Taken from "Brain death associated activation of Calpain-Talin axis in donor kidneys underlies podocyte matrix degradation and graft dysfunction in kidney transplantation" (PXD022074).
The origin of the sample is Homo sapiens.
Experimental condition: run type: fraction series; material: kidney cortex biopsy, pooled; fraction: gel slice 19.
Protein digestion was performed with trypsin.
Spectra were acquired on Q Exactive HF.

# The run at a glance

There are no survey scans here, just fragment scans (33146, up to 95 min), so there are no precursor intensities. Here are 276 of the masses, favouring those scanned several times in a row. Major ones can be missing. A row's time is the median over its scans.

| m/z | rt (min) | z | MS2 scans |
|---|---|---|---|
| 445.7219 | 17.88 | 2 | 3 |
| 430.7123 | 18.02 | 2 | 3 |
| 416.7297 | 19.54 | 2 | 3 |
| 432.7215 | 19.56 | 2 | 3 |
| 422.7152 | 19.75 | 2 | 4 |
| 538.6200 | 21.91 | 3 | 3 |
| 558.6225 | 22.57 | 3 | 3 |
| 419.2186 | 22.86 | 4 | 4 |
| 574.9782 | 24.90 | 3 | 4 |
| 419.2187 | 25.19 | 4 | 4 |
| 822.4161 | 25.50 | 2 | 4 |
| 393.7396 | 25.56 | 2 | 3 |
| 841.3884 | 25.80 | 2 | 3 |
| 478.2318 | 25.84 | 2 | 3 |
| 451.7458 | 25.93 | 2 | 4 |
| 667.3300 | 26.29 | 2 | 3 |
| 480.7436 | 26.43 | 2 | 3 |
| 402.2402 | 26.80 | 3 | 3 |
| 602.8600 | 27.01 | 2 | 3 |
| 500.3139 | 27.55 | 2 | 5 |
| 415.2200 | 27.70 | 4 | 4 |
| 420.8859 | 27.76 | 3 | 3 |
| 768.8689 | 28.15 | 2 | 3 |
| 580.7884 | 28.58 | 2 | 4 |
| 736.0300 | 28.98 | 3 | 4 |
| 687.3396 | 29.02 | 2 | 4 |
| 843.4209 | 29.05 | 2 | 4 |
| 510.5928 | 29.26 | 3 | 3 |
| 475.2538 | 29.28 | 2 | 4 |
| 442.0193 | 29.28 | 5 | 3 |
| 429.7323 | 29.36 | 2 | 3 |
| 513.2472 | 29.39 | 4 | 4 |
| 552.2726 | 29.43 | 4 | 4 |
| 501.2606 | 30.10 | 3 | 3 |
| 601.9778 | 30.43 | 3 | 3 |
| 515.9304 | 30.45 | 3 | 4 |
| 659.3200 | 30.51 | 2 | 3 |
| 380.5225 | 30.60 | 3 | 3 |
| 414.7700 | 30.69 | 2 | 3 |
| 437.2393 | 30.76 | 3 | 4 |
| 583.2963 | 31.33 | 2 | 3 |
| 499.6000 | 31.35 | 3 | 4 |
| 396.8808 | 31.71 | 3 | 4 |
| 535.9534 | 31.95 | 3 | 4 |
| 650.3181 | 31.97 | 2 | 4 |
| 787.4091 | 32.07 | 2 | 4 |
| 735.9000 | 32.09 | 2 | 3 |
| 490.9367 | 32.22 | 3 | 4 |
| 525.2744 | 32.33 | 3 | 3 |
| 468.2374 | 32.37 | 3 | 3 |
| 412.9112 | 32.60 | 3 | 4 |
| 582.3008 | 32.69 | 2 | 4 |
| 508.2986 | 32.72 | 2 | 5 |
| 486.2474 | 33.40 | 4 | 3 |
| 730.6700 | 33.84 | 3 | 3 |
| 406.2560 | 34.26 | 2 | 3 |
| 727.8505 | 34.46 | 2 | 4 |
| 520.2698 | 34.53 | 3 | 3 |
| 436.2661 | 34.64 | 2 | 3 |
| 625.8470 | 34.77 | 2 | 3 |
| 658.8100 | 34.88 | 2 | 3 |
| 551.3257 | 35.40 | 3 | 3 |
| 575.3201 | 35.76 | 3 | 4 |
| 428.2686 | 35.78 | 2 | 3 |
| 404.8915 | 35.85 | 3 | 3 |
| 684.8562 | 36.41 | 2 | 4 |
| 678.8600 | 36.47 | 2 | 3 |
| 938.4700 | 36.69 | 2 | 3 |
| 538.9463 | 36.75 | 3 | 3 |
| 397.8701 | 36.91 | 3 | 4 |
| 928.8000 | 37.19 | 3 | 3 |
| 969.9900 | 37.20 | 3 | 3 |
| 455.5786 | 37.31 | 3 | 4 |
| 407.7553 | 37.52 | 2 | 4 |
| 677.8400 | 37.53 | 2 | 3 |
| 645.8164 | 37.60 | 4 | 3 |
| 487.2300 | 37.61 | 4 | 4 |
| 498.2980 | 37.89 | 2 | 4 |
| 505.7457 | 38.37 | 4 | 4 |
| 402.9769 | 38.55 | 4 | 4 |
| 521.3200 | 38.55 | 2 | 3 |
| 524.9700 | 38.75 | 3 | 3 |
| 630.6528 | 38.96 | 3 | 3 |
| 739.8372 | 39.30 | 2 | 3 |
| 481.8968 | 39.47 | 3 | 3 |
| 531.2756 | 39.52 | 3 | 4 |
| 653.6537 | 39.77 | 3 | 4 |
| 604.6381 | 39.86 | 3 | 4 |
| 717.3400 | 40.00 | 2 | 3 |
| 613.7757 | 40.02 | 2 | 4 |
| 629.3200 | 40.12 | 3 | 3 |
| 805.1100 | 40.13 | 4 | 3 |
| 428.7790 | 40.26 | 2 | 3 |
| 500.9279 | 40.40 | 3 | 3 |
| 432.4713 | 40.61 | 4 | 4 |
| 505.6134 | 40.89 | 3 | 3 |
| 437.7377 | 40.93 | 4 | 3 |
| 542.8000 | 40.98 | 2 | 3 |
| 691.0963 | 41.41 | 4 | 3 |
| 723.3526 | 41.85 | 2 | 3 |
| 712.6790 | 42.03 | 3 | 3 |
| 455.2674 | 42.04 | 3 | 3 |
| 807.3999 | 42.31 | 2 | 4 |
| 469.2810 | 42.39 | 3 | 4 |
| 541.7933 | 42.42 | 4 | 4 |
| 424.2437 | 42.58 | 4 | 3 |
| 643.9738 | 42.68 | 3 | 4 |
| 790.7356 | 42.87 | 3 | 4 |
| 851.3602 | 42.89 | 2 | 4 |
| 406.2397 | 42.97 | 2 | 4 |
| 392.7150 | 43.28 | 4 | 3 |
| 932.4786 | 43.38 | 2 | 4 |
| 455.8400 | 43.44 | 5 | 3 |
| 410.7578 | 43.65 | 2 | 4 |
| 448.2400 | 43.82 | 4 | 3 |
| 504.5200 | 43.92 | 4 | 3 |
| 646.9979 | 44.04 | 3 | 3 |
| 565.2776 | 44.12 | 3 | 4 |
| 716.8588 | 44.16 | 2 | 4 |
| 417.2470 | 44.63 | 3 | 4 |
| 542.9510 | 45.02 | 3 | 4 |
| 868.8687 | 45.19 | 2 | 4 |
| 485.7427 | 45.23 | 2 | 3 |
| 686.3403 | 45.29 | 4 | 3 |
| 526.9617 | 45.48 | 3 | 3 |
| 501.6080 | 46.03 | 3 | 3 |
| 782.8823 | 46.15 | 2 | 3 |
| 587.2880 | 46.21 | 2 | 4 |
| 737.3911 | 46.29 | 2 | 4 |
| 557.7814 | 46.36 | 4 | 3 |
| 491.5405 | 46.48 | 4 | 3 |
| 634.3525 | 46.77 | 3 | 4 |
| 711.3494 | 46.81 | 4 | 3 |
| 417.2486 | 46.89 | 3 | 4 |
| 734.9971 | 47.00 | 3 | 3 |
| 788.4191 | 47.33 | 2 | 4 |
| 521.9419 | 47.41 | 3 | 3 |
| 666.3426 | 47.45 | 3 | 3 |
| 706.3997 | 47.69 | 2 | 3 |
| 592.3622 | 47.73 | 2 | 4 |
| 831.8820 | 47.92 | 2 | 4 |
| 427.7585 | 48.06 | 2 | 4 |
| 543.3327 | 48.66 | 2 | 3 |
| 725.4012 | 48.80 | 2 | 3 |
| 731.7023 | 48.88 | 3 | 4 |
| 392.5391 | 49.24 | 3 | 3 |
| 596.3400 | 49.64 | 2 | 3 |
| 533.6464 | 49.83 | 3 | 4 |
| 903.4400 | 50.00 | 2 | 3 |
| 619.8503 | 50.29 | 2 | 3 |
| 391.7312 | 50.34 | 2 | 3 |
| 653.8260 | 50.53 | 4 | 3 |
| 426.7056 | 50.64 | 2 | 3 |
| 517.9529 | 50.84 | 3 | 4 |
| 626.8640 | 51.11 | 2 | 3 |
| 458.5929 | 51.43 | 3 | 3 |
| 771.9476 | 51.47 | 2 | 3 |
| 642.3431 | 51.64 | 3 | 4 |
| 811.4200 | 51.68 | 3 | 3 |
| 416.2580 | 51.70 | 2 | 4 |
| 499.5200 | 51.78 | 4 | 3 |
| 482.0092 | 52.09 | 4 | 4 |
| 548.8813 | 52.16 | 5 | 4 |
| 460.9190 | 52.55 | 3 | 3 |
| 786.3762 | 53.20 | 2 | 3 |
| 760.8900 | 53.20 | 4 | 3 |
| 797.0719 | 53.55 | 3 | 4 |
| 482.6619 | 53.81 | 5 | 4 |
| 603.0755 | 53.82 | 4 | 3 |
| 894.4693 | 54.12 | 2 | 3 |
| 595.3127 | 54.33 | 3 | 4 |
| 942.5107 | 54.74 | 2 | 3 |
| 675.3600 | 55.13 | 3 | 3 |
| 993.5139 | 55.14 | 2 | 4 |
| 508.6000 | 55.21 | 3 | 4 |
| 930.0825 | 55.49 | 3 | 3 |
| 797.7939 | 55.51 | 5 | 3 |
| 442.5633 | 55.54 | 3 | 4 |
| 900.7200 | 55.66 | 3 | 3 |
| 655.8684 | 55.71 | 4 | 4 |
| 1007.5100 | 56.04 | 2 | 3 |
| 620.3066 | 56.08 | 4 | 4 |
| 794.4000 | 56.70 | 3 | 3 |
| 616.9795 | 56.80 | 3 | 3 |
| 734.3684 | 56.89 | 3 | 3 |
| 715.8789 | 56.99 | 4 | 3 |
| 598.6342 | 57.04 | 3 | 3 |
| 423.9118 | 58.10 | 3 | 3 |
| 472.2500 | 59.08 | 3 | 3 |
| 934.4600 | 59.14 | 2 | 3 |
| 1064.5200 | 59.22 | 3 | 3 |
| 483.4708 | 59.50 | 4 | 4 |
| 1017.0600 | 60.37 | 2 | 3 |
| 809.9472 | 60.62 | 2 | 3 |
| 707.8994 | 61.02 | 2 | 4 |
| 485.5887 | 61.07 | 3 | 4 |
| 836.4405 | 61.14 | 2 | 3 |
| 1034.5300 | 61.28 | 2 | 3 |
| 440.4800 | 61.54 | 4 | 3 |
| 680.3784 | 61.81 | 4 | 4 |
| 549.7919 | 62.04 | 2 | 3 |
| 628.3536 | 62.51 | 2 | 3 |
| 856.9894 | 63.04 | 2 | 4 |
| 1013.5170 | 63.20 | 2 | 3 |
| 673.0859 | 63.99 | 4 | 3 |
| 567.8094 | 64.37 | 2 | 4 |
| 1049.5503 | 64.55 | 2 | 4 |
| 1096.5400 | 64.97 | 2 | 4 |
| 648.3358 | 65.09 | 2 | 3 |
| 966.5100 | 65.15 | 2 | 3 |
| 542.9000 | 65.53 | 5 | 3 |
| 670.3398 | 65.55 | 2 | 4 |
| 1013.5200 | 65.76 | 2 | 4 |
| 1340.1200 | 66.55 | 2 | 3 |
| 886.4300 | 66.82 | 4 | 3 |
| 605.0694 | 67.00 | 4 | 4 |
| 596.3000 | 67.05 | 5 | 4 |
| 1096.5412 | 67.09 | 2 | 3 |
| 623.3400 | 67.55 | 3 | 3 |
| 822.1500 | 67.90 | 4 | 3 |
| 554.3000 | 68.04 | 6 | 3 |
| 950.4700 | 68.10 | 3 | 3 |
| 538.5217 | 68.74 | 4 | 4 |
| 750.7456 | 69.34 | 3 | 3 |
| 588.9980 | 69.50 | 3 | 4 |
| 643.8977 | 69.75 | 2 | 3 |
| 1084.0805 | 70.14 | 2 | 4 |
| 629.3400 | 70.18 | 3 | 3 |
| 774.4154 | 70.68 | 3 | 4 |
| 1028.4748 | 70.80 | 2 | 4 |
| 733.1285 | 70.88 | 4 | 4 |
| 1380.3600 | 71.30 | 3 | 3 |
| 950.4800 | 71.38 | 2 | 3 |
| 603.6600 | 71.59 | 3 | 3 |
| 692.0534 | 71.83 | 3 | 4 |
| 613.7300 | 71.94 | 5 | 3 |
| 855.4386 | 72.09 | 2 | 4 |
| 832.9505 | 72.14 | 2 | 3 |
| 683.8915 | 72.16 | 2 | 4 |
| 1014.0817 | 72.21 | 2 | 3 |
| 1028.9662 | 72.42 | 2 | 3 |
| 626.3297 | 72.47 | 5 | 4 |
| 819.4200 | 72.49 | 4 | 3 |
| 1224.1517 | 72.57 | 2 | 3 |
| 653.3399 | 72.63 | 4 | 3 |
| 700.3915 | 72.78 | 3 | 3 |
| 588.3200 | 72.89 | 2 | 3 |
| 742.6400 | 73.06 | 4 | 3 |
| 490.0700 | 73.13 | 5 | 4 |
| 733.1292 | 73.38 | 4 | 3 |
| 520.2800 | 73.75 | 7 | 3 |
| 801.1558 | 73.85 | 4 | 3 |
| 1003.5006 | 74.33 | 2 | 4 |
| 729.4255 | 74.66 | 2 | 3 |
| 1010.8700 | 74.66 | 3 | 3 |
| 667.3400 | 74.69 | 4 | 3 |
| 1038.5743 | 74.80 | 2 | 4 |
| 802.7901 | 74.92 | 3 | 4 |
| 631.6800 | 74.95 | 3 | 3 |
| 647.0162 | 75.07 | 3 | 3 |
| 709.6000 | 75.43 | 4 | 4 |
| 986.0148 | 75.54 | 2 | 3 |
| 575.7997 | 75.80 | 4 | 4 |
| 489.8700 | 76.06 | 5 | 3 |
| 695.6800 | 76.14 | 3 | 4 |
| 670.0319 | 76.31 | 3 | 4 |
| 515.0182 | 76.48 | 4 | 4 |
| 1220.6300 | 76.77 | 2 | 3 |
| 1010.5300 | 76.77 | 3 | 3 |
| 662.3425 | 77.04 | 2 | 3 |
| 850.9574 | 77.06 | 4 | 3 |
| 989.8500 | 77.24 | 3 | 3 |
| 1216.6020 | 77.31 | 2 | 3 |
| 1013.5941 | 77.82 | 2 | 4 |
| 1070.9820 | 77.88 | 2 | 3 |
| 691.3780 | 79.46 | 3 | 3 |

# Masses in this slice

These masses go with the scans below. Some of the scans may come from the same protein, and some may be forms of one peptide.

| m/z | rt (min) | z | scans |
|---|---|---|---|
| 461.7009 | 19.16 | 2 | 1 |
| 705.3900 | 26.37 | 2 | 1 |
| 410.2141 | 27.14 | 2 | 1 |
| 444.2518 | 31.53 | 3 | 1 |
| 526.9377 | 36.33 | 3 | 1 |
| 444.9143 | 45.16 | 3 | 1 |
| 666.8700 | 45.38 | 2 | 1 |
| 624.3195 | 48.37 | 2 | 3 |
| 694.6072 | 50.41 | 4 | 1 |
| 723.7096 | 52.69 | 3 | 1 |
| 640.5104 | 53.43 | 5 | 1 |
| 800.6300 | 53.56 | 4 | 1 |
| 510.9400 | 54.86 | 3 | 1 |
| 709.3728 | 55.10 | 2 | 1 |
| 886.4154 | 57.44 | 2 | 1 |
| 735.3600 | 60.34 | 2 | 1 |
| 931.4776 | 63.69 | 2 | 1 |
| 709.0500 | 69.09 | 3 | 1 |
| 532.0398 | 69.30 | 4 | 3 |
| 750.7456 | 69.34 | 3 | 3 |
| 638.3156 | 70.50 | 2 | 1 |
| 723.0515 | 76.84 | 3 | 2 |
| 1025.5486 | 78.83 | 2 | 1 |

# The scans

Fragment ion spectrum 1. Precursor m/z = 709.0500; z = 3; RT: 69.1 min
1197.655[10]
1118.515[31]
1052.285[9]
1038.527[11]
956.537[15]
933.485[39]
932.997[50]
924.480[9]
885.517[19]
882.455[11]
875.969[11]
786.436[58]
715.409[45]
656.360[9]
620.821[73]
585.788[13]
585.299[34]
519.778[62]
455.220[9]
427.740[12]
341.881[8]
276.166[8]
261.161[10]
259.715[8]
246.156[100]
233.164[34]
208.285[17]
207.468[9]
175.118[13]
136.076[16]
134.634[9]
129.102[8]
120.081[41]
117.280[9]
Putative peptide: LFNVDRHVGMAVAGLLADAR
ID confidence: 0.99
Close rivals: none
From: Proteasome subunit alpha type-3 (PSMA3, P25788)
Peak labels: {"imm F": 120.081, "y(1)": 175.118, "a(2)": 233.164, "y(2)": 246.156, "b(2)": 261.161, "b(9)++": 519.778, "b(10)++": 585.299, "b(11)++": 620.821, "y(7)": 715.409, "y(8)": 786.436, "y(17)++": 875.969, "b(7)": 882.455, "y(9)": 885.517, "y(18)-NH3++": 924.480, "y(18)++": 932.997, "y(10)": 956.537, "b(9)": 1038.527}

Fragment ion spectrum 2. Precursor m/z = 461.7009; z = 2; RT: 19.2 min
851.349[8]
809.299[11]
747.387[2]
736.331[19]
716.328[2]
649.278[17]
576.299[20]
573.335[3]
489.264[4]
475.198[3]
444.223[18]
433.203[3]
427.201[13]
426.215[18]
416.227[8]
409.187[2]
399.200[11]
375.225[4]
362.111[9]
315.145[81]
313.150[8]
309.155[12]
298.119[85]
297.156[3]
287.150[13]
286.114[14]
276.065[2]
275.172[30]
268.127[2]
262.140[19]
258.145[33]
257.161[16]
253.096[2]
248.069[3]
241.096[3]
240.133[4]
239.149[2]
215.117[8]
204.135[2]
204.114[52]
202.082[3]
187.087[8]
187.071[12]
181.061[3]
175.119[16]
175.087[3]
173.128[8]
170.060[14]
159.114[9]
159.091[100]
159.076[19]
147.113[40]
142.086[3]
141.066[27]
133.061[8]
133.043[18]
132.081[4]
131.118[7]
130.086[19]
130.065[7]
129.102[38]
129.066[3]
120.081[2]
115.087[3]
Putative peptide: ADC[+57.0215]SNIDK
ID confidence: 0.99
Close rivals: none
From: MOB-like protein phocein (MOB4, Q9Y3A3)
Peak labels: {"y(1)-H2O": 129.102, "y(1)-NH3": 130.086, "imm C(cam)": 133.043, "y(1)": 147.113, "a(2)": 159.076, "b(2)": 187.071, "y(2)": 262.140, "y(3)": 375.225, "y(4)": 489.264, "y(5)": 576.299, "y(6)": 736.331, "y(7)": 851.349}

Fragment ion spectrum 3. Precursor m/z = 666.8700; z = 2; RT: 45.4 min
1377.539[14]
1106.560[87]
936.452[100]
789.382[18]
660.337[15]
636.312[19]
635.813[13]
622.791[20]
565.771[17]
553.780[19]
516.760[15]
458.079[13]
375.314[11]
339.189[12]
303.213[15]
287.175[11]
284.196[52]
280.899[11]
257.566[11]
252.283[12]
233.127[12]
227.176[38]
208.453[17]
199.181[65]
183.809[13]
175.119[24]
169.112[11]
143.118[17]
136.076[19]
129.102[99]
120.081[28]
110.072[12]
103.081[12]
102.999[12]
Putative peptide: LLGIFENQDRK
ID confidence: 0.99
Close rivals: none
From: Diphosphoinositol polyphosphate phosphohydrolase 2 (NUDT4, Q9NZJ9)
Peak labels: {"imm F": 120.081, "y(1)-H2O": 129.102, "a(2)": 199.181, "b(2)": 227.176, "b(3)": 284.196, "y(2)": 303.213, "y(8)-NH3++": 516.760, "y(9)++": 553.780, "y(5)": 660.337, "y(6)": 789.382, "y(7)": 936.452, "y(9)": 1106.560}

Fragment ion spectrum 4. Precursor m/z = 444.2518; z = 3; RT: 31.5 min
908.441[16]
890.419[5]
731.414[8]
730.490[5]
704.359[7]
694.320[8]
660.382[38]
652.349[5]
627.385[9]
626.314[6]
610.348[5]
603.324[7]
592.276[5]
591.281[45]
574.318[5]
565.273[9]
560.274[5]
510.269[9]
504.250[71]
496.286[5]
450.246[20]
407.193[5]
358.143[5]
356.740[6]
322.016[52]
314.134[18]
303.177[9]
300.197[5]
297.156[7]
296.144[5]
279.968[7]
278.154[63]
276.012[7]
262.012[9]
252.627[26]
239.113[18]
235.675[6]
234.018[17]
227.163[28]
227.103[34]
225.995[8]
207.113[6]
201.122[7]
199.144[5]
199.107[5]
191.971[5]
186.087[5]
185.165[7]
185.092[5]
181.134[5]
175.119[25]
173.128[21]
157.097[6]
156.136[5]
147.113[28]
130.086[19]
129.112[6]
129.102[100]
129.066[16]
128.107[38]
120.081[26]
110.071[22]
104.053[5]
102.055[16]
Putative peptide: KKAGLELSPEMK
ID confidence: 0.99
Close rivals: none
From: Calbindin (CALB1, P05937)
Peak labels: {"imm E": 102.055, "imm M": 104.053, "b(2)++": 129.102, "y(1)-NH3": 130.086, "y(1)": 147.113, "y(4)++": 252.627, "y(2)": 278.154, "y(5)++": 296.144, "int SPE": 314.134, "int PEM": 358.143, "y(3)": 407.193, "y(4)": 504.250, "y(5)": 591.281, "b(6)-NH3": 610.348, "b(6)": 627.385, "y(6)": 704.359}
Likely co-fragmented peptide: GQTHTLEDFQR/3 at m/z 444.55, with y(1) 175.119, b(2) 186.087, y(2) 303.177, y(3) 450.246, y(4) 565.273, y(5) 694.320, y(7) 908.441

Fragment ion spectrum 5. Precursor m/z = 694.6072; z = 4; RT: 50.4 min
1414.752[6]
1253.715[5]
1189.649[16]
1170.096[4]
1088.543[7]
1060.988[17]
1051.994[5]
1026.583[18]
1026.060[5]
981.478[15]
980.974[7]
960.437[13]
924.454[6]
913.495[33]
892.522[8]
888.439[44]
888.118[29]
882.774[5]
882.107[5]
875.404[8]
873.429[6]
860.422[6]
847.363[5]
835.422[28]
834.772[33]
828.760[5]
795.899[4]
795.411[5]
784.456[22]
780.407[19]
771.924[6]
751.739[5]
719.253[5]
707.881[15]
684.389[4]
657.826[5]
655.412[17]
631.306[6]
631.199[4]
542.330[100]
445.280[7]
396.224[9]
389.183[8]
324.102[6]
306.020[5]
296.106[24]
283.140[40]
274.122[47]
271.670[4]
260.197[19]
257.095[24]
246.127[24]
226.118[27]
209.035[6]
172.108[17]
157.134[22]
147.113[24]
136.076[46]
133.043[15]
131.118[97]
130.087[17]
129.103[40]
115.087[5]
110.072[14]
Putative peptide: LC[+57.0215]YSSDHEKLKPQYLEELPGQLK
ID confidence: 0.99
Close rivals: none
From: Glutathione S-transferase Mu 3 (GSTM3, P21266)
Peak labels: {"imm H": 110.072, "y(1)-H2O": 129.103, "y(1)-NH3": 130.087, "imm C(cam)": 133.043, "imm Y": 136.076, "y(1)": 147.113, "int PQ": 226.118, "a(2)": 246.127, "y(2)": 260.197, "y(5)++": 271.670, "b(2)": 274.122, "int PGQ": 283.140, "int C[+57.0215]Y-CO": 296.106, "int C[+57.0215]Y": 324.102, "int PQY": 389.183, "int LPGQ": 396.224, "y(4)": 445.280, "y(5)": 542.330, "int PQYLE": 631.306, "y(6)": 655.412, "y(12)++": 707.881, "y(13)++": 771.924, "y(20)+++": 780.407, "y(7)": 784.456, "y(21)+++": 834.772, "b(14)++": 875.404, "y(22)+++": 888.118, "y(15)++": 892.522, "y(8)": 913.495, "y(9)": 1026.583, "b(17)-H2O++": 1051.994, "b(17)++": 1060.988, "y(20)++": 1170.096, "y(10)": 1189.649, "y(12)": 1414.752}

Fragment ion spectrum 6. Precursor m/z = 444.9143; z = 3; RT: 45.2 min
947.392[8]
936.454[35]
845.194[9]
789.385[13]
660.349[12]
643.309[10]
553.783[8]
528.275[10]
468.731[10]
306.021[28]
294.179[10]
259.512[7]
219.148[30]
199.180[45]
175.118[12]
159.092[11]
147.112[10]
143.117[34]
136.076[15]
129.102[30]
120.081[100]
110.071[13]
The same neutral mass as scan 3, in a different charge state and at about the same time. The peaks in common include scan 3's y(6), y(7) and y(9)++.
Putative peptide: LLGIFENQDRK
ID confidence: 0.99
Close rivals: none
From: Diphosphoinositol polyphosphate phosphohydrolase 2 (NUDT4, Q9NZJ9)
Peak labels: {"imm F": 120.081, "y(1)-H2O": 129.102, "y(1)": 147.112, "a(2)": 199.180, "y(7)++": 468.731, "y(9)++": 553.783, "y(6)": 789.385, "y(7)": 936.454}

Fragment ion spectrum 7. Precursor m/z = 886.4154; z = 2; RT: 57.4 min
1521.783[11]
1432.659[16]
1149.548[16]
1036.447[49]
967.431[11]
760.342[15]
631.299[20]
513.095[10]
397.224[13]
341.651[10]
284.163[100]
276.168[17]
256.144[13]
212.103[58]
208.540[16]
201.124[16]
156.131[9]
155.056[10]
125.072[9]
Putative peptide: GAPNPWLFEEPEETR
ID confidence: 0.90
Close rivals: none
From: Syntaxin-8 (STX8, Q9UNK0)
Peak labels: {"y(2)": 276.168, "int PWL": 397.224, "y(5)": 631.299, "y(6)": 760.342, "y(8)": 1036.447, "y(9)": 1149.548, "y(11)": 1432.659}

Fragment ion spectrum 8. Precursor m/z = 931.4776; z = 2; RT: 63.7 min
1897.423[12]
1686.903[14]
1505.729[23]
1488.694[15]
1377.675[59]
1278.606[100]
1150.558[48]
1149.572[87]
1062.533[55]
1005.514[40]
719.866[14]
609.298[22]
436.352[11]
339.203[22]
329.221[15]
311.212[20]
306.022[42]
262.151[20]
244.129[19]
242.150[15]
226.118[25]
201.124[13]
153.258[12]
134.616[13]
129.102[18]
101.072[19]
Putative peptide: VGSIQVESGPWLAFESR
ID confidence: 0.99
Close rivals: none
From: Beta-crystallin B3 (CRYBB3, P26998)
Peak labels: {"imm Q": 101.072, "a(2)": 129.102, "int SI": 201.124, "b(3)-H2O": 226.118, "int IQ": 242.150, "b(3)": 244.129, "y(2)": 262.151, "b(4)-H2O": 339.203, "y(5)": 609.298, "y(8)": 1005.514, "y(9)": 1062.533, "y(10)": 1149.572, "y(11)": 1278.606, "y(12)": 1377.675, "y(13)": 1505.729}

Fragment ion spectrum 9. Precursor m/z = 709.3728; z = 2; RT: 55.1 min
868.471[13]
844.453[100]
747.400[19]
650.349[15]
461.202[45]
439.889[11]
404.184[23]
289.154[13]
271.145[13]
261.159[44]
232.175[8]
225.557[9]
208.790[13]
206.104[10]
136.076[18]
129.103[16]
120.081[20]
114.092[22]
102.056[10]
Putative peptide: [+42.0106]-VFDGIPPPYDKK
ID confidence: 0.90
Close rivals: none
From: Large ribosomal subunit protein uL13 (RPL13A, P40429) (or a close relative)
Peak labels: {"a(1)": 114.092, "imm F": 120.081, "y(1)-H2O": 129.103, "imm Y": 136.076, "a(2)": 261.159, "b(2)-H2O": 271.145, "b(2)": 289.154, "b(3)": 404.184, "b(4)": 461.202, "y(5)": 650.349, "y(6)": 747.400, "y(7)": 844.453}

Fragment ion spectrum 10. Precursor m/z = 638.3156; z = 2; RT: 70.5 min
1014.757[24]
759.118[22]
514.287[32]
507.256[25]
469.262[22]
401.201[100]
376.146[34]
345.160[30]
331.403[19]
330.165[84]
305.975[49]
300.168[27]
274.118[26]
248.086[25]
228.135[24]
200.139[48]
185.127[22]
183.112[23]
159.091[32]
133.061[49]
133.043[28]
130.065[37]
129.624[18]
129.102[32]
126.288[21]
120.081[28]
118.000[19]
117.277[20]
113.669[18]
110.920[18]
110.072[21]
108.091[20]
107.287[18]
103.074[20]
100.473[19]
Putative peptide: TDLALILC[+57.0215]AGDN
ID confidence: 0.99
Close rivals: none
From: Calbindin (CALB1, P05937)
Peak labels: {"imm C(cam)": 133.043, "y(1)": 133.061, "y(2)": 248.086, "b(3)": 330.165, "int LC[+57.0215]A": 345.160, "y(4)": 376.146, "b(4)": 401.201, "b(5)": 514.287}

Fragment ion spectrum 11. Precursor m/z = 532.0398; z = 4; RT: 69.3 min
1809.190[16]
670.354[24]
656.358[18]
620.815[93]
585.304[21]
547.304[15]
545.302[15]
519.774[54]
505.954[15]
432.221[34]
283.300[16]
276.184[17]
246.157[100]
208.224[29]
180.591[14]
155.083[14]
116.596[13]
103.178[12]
Same neutral mass as scan 1, at another charge and at about the same time. Shared peaks include that scan's b(9)++, b(10)++, b(11)++ and y(2).
Putative peptide: LFNVDRHVGMAVAGLLADAR
ID confidence: 0.90
Close rivals: none
From: Proteasome subunit alpha type-3 (PSMA3, P25788)
Peak labels: {"y(2)": 246.157, "y(4)": 432.221, "b(9)++": 519.774, "y(5)": 545.302, "b(10)++": 585.304, "b(11)++": 620.815, "b(12)++": 670.354}

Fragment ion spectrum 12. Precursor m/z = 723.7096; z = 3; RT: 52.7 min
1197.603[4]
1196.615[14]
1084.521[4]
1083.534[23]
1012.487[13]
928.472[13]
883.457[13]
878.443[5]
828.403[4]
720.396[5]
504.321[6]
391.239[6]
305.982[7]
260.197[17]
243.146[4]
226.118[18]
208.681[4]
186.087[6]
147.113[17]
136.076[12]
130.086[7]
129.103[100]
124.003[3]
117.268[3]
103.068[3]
Putative peptide: ANKTVDDTKLAEYTDLMLK
ID confidence: 0.99
Close rivals: none
From: Calbindin (CALB1, P05937)
Peak labels: {"y(1)-H2O": 129.103, "y(1)-NH3": 130.086, "imm Y": 136.076, "y(1)": 147.113, "b(2)": 186.087, "int NK": 243.146, "y(2)": 260.197, "y(3)": 391.239, "y(4)": 504.321, "y(6)": 720.396, "y(14)++": 828.403, "y(7)": 883.457, "y(16)++": 928.472, "y(8)": 1012.487, "y(9)": 1083.534, "y(10)": 1196.615}

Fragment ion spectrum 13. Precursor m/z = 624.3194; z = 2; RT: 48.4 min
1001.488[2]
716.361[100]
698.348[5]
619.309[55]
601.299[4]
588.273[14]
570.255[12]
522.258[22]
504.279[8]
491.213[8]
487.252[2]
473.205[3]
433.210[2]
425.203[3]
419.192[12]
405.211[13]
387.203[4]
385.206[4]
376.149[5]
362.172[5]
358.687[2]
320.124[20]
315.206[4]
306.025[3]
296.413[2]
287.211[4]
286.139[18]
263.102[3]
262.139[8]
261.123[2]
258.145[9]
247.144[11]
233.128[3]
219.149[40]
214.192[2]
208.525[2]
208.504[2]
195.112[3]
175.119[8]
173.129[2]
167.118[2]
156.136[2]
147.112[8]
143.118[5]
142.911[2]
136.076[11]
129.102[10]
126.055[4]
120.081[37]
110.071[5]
Putative peptide: VFDGIPPPYDK
ID confidence: 0.99
Close rivals: none
From: Large ribosomal subunit protein uL13 (RPL13A, P40429) (or a close relative)
Peak labels: {"imm F": 120.081, "y(1)-H2O": 129.102, "imm Y": 136.076, "y(1)": 147.112, "int PP-CO": 167.118, "int PP": 195.112, "a(2)": 219.149, "int PY-CO": 233.128, "b(2)": 247.144, "int PY": 261.123, "y(2)": 262.139, "int FD": 263.102, "int DGI": 286.139, "int FDG": 320.124, "y(6)++": 358.687, "b(3)": 362.172, "int PYD": 376.149, "b(4)": 419.192, "y(3)": 425.203, "int FDGI": 433.210, "int PPYD": 473.205, "y(4)": 522.258, "int PPPYD": 570.255, "y(5)-H2O": 601.299, "y(5)": 619.309, "y(6)-H2O": 698.348, "y(6)": 716.361, "y(9)": 1001.488}

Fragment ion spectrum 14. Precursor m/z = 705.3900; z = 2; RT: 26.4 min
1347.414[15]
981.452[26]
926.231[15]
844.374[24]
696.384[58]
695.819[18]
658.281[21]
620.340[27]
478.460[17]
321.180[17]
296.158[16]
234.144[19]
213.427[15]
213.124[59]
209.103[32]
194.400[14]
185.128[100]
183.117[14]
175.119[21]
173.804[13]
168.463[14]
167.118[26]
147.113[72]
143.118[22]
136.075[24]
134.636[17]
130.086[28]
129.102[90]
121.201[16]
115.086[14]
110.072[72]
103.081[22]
Putative peptide: no reliable match

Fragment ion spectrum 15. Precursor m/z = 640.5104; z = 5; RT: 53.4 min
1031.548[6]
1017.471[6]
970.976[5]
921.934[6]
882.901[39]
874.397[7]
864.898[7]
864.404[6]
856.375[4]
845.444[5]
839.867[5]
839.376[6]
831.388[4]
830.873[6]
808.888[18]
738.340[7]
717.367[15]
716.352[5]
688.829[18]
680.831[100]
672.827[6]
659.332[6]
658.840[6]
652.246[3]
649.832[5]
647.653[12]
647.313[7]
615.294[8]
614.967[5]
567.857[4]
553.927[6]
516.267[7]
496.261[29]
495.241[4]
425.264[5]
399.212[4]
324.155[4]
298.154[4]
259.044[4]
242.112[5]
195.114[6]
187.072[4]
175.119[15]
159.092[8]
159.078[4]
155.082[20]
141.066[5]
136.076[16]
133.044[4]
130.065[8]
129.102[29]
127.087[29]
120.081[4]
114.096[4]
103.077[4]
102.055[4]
Putative peptide: ADC[+57.0215]SNIDKILEPPEGQDEGVWKYEHLR
ID confidence: 0.90
Close rivals: none
From: MOB-like protein phocein (MOB4, Q9Y3A3)
Peak labels: {"imm E": 102.055, "imm C(cam)": 133.044, "imm Y": 136.076, "a(2)": 159.078, "imm W": 159.092, "y(1)": 175.119, "b(2)": 187.072, "int EPP": 324.155, "y(3)": 425.264, "y(7)++": 516.267, "y(15)+++": 614.967, "y(16)+++": 647.313, "y(16)+++ 13C": 647.653, "y(10)-H2O++": 649.832, "y(10)++": 658.840, "y(11)++": 716.352, "y(5)": 717.367, "y(13)++": 808.888, "y(14)-H2O++": 864.404, "y(14)-NH3++": 864.898, "y(15)++": 921.934, "b(9)": 1017.471, "y(7)": 1031.548}

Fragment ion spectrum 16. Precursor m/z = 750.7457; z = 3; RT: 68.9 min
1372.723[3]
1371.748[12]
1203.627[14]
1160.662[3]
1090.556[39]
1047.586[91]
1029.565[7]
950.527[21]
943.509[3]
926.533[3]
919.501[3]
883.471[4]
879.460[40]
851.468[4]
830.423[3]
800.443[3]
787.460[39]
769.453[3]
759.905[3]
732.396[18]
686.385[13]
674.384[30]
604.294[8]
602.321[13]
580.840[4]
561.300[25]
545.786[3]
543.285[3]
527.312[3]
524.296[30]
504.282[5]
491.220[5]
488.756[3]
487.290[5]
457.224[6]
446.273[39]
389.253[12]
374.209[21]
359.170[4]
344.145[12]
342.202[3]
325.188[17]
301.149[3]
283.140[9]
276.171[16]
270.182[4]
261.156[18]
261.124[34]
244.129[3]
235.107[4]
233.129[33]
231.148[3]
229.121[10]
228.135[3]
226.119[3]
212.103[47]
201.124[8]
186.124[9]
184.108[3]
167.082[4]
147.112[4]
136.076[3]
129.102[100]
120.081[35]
Putative peptide: FKLDLDFPNLPYLLDGKNK
ID confidence: 0.99
Close rivals: none
From: Glutathione S-transferase Mu 3 (GSTM3, P21266)
Peak labels: {"imm F": 120.081, "y(1)-H2O": 129.102, "imm Y": 136.076, "y(1)": 147.112, "int PN-CO": 184.108, "b(3)-H2O++": 186.124, "int LD-CO": 201.124, "int PN": 212.103, "int NL": 228.135, "int LD": 229.121, "int PY-CO": 233.129, "y(2)-NH3": 244.129, "int PY": 261.124, "y(2)": 261.156, "b(2)": 276.171, "int DGK": 301.149, "int PNL": 325.188, "int LDL": 342.202, "int DLD": 344.145, "int FPN": 359.170, "int LPY": 374.209, "b(3)": 389.253, "y(4)": 446.273, "int LPYL": 487.290, "b(8)++": 488.756, "b(4)": 504.282, "y(9)++": 524.296, "y(5)-H2O": 543.285, "b(9)++": 545.786, "y(5)": 561.300, "y(10)++": 580.840, "b(10)++": 602.321, "y(6)": 674.384, "y(12)++": 686.385, "b(6)": 732.396, "y(13)++": 759.905, "y(7)-H2O": 769.453, "y(7)": 787.460, "a(7)": 851.468, "b(7)": 879.460, "y(8)": 950.527, "y(9)-H2O": 1029.565, "y(9)": 1047.586, "b(9)": 1090.556, "y(10)": 1160.662, "b(10)": 1203.627, "y(12)": 1371.748}

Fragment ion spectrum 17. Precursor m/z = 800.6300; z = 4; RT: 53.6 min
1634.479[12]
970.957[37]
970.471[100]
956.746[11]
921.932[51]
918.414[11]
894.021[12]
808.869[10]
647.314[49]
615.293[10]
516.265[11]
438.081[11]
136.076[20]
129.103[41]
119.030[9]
Putative peptide: ADC[+57.0215]SN[+0.9840]IDKILEPPEGQDEGVWKYEHLR
ID confidence: 0.40
Close rivals: ADC[+57.0215]SNIDKILEPPEGQDEGVWKYEHLR as its M+1 isotope [0.20]
From: MOB-like protein phocein (MOB4, Q9Y3A3), if the peptide is right
Peak labels under the best match: {"imm Y": 136.076, "y(7)++": 516.265, "y(16)+++": 647.314, "y(15)++": 921.932, "y(16)++": 970.471}

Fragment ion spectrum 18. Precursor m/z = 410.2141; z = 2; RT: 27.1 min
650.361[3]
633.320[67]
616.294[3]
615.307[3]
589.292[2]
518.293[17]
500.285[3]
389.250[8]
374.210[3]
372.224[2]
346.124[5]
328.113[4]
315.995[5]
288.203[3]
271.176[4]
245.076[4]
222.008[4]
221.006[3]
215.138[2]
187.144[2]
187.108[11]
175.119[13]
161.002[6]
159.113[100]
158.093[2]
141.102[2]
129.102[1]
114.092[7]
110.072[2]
Putative peptide: SVDETLR
ID confidence: 0.99
Close rivals: none
From: Peroxiredoxin-1 (PRDX1, Q06830) (or a close relative)
Peak labels: {"y(1)-NH3": 158.093, "a(2)": 159.113, "y(1)": 175.119, "b(2)": 187.108, "int TL-CO": 187.144, "int TL": 215.138, "int DE": 245.076, "y(2)-NH3": 271.176, "y(2)": 288.203, "int DET-H2O": 328.113, "int DET": 346.124, "y(3)-NH3": 372.224, "y(3)": 389.250, "y(4)-H2O": 500.285, "y(4)": 518.293, "y(5)-H2O": 615.307, "y(5)-NH3": 616.294, "y(5)": 633.320}

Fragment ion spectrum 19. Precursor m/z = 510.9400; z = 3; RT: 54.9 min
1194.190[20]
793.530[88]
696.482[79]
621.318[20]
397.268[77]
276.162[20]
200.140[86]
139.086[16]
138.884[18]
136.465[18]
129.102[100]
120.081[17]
Putative peptide: no peptide assigned

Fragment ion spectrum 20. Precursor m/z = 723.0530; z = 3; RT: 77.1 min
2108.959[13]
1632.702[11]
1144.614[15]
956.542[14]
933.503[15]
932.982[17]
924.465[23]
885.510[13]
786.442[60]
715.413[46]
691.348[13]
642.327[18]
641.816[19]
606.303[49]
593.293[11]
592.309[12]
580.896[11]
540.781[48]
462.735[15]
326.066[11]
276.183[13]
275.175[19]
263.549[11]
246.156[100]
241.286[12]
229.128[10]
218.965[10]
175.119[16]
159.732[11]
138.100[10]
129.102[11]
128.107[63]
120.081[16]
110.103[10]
Relative to scan 11, this peptide measures about 42.01 Da heavier. The peaks in common include scan 11's y(2). Shifted by that mass, divided by the ion's charge: that scan's b(9)++ to 540.781, b(10)++ to 606.303, b(11)++ to 641.816, b(12)++ to 691.348.
Putative peptide: [+42.0106]-LFNVDRHVGMAVAGLLADAR
ID confidence: 0.90
Close rivals: none
From: Proteasome subunit alpha type-3 (PSMA3, P25788)
Peak labels: {"imm F": 120.081, "a(1)": 128.107, "y(1)": 175.119, "y(2)-NH3": 229.128, "y(2)": 246.156, "a(2)": 275.175, "b(7)++": 462.735, "b(9)++": 540.781, "b(10)++": 606.303, "b(11)++": 641.816, "b(12)++": 691.348, "y(7)": 715.413, "y(8)": 786.442, "y(9)": 885.510, "b(7)": 924.465, "y(18)++": 932.982, "y(10)": 956.542, "y(12)": 1144.614}

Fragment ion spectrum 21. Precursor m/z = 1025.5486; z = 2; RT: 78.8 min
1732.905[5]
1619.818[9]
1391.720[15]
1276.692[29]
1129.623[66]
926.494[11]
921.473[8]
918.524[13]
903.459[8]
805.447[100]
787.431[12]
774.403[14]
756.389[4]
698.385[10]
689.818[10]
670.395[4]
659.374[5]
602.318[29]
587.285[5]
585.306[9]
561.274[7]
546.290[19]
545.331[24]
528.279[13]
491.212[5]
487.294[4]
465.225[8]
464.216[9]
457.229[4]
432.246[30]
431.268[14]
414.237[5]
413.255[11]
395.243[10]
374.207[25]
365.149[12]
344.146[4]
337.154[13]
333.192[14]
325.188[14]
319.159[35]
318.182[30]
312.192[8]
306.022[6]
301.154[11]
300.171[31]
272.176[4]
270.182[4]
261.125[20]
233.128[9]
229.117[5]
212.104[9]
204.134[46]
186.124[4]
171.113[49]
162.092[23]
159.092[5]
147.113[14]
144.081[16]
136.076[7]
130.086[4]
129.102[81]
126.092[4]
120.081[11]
Putative peptide: [+42.0106]-FKLDLDFPNLPYLLDGK
ID confidence: 0.80
Close rivals: none
From: Glutathione S-transferase Mu 3 (GSTM3, P21266), if the peptide is right
Peak labels: {"imm F": 120.081, "y(1)-H2O": 129.102, "y(1)-NH3": 130.086, "imm Y": 136.076, "y(1)": 147.113, "a(1)": 162.092, "y(2)-H2O": 186.124, "y(2)": 204.134, "int PN": 212.104, "int LD": 229.117, "int PY-CO": 233.128, "int PY": 261.125, "b(2)-H2O": 300.171, "b(2)-NH3": 301.154, "b(2)": 318.182, "y(3)": 319.159, "int PNL": 325.188, "int DLD": 344.146, "int LPY": 374.207, "b(3)-H2O": 413.255, "b(3)-NH3": 414.237, "b(3)": 431.268, "y(4)": 432.246, "int LDLD": 457.229, "int LPYL": 487.294, "int DLDF": 491.212, "b(4)-H2O": 528.279, "y(5)": 545.331, "b(4)": 546.290, "int PNLPY": 585.306, "int PYLLD": 602.318, "b(5)": 659.374, "int PNLPYL": 698.385, "b(6)-H2O": 756.389, "b(6)": 774.403, "y(7)-H2O": 787.431, "y(7)": 805.447, "b(7)-H2O": 903.459, "y(8)": 918.524, "b(7)": 921.473, "y(10)": 1129.623, "y(11)": 1276.692, "y(12)": 1391.720, "y(14)": 1619.818, "y(15)": 1732.905}

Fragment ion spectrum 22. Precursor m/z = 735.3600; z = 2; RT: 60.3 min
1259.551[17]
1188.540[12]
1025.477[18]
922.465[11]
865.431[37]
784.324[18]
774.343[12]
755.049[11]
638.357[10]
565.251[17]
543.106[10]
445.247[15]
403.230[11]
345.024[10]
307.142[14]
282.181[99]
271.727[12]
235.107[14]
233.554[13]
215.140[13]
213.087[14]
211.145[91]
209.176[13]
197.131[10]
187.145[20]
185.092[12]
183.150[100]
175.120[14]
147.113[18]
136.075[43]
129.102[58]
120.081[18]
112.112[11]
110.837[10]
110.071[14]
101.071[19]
Putative peptide: [+26.0157]-IAAYLQSDQFC[+57.0215]K
ID confidence: 0.85
Close rivals: none
From: Glutathione S-transferase Mu 3 (GSTM3, P21266)
Peak labels: {"imm Q": 101.071, "a(1)": 112.112, "imm F": 120.081, "y(1)-H2O": 129.102, "imm Y": 136.075, "y(1)": 147.113, "a(2)": 183.150, "b(2)": 211.145, "int AY": 235.107, "b(3)": 282.181, "y(2)": 307.142, "b(4)": 445.247, "y(4)-NH3": 565.251, "y(6)": 784.324, "y(8)": 1025.477, "y(9)": 1188.540, "y(10)": 1259.551}

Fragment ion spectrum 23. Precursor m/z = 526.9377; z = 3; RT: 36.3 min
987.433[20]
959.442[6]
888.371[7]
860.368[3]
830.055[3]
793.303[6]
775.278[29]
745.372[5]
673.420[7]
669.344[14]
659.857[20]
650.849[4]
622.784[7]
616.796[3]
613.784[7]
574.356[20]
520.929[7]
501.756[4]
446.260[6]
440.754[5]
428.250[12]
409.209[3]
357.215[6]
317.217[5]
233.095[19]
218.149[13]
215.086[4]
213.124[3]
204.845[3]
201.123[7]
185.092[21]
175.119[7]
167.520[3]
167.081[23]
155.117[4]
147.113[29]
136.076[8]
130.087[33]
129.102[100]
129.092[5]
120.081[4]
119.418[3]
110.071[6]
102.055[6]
Putative peptide: EMTC[+57.0215]RDIVKEVAK
ID confidence: 0.99
Close rivals: none
From: Proteasome subunit alpha type-3 (PSMA3, P25788)
Peak labels: {"a(1)": 102.055, "y(1)-H2O": 129.102, "y(1)-NH3": 130.087, "y(1)": 147.113, "y(2)-NH3": 201.123, "y(2)": 218.149, "a(2)": 233.095, "y(3)": 317.217, "int VKE": 357.215, "y(4)-H2O": 428.250, "y(4)": 446.260, "prec-H2O+++": 520.929, "y(5)": 574.356, "b(10)-H2O++": 622.784, "y(11)-H2O++": 650.849, "y(11)++": 659.857, "y(6)": 673.420, "b(6)-H2O": 775.278, "b(6)": 793.303, "b(7)-H2O": 888.371, "b(8)-H2O": 987.433}

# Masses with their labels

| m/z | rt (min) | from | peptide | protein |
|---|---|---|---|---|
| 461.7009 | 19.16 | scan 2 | ADC[+57.0215]SNIDK | MOB4 |
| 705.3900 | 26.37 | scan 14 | unlabelled | - |
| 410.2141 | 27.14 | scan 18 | SVDETLR | PRDX1 (or a close relative) |
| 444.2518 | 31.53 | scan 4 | KKAGLELSPEMK | CALB1 |
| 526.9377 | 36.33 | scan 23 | EMTC[+57.0215]RDIVKEVAK | PSMA3 |
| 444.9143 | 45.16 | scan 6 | LLGIFENQDRK | NUDT4 |
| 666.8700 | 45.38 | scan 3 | LLGIFENQDRK | NUDT4 |
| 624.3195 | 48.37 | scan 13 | VFDGIPPPYDK | RPL13A (or a close relative) |
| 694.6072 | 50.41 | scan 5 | LC[+57.0215]YSSDHEKLKPQYLEELPGQLK | GSTM3 |
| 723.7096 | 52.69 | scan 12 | ANKTVDDTKLAEYTDLMLK | CALB1 |
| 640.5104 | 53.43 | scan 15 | ADC[+57.0215]SNIDKILEPPEGQDEGVWKYEHLR | MOB4 |
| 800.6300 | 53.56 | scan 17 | ADC[+57.0215]SN[+0.9840]IDKILEPPEGQDEGVWKYEHLR (only a guess) | MOB4, if the peptide is right |
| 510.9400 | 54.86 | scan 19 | unlabelled | - |
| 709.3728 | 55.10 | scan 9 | [+42.0106]-VFDGIPPPYDKK | RPL13A (or a close relative) |
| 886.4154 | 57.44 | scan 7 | GAPNPWLFEEPEETR | STX8 |
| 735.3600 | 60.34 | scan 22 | [+26.0157]-IAAYLQSDQFC[+57.0215]K | GSTM3 |
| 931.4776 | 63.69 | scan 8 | VGSIQVESGPWLAFESR | CRYBB3 |
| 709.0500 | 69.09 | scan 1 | LFNVDRHVGMAVAGLLADAR | PSMA3 |
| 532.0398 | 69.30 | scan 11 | LFNVDRHVGMAVAGLLADAR | PSMA3 |
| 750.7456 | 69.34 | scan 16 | FKLDLDFPNLPYLLDGKNK | GSTM3 |
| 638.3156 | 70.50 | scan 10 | TDLALILC[+57.0215]AGDN | CALB1 |
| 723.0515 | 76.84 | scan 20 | [+42.0106]-LFNVDRHVGMAVAGLLADAR | PSMA3 |
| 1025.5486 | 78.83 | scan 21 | [+42.0106]-FKLDLDFPNLPYLLDGK (uncertain) | GSTM3, if the peptide is right |

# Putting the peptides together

- Scans 1, 11, 20 and 23: 2 peptides of Proteasome subunit alpha type-3 (PSMA3, P25788). These scans cover residues 67-86 and 184-196 of its 255 residues.
- Scans 2 and 15: 2 peptides of MOB-like protein phocein (MOB4, Q9Y3A3). These scans cover residues 49-75 of its 225 residues. Scan 17 may belong here too.
- Scans 4, 10 and 12: 3 peptides of Calbindin (CALB1, P05937). These scans cover residues 48-59, 134-152 and 250-261 of its 261 residues.
- Scans 5, 16 and 22: 3 peptides of Glutathione S-transferase Mu 3 (GSTM3, P21266). These scans cover residues 55-73, 118-140 and 198-209 of its 225 residues. Scan 21 may belong here too.
- Scans 9 and 13: 2 peptides of Large ribosomal subunit protein uL13 (RPL13A, P40429). These scans cover residues 104-115 of its 203 residues. Each could also come from a close relative.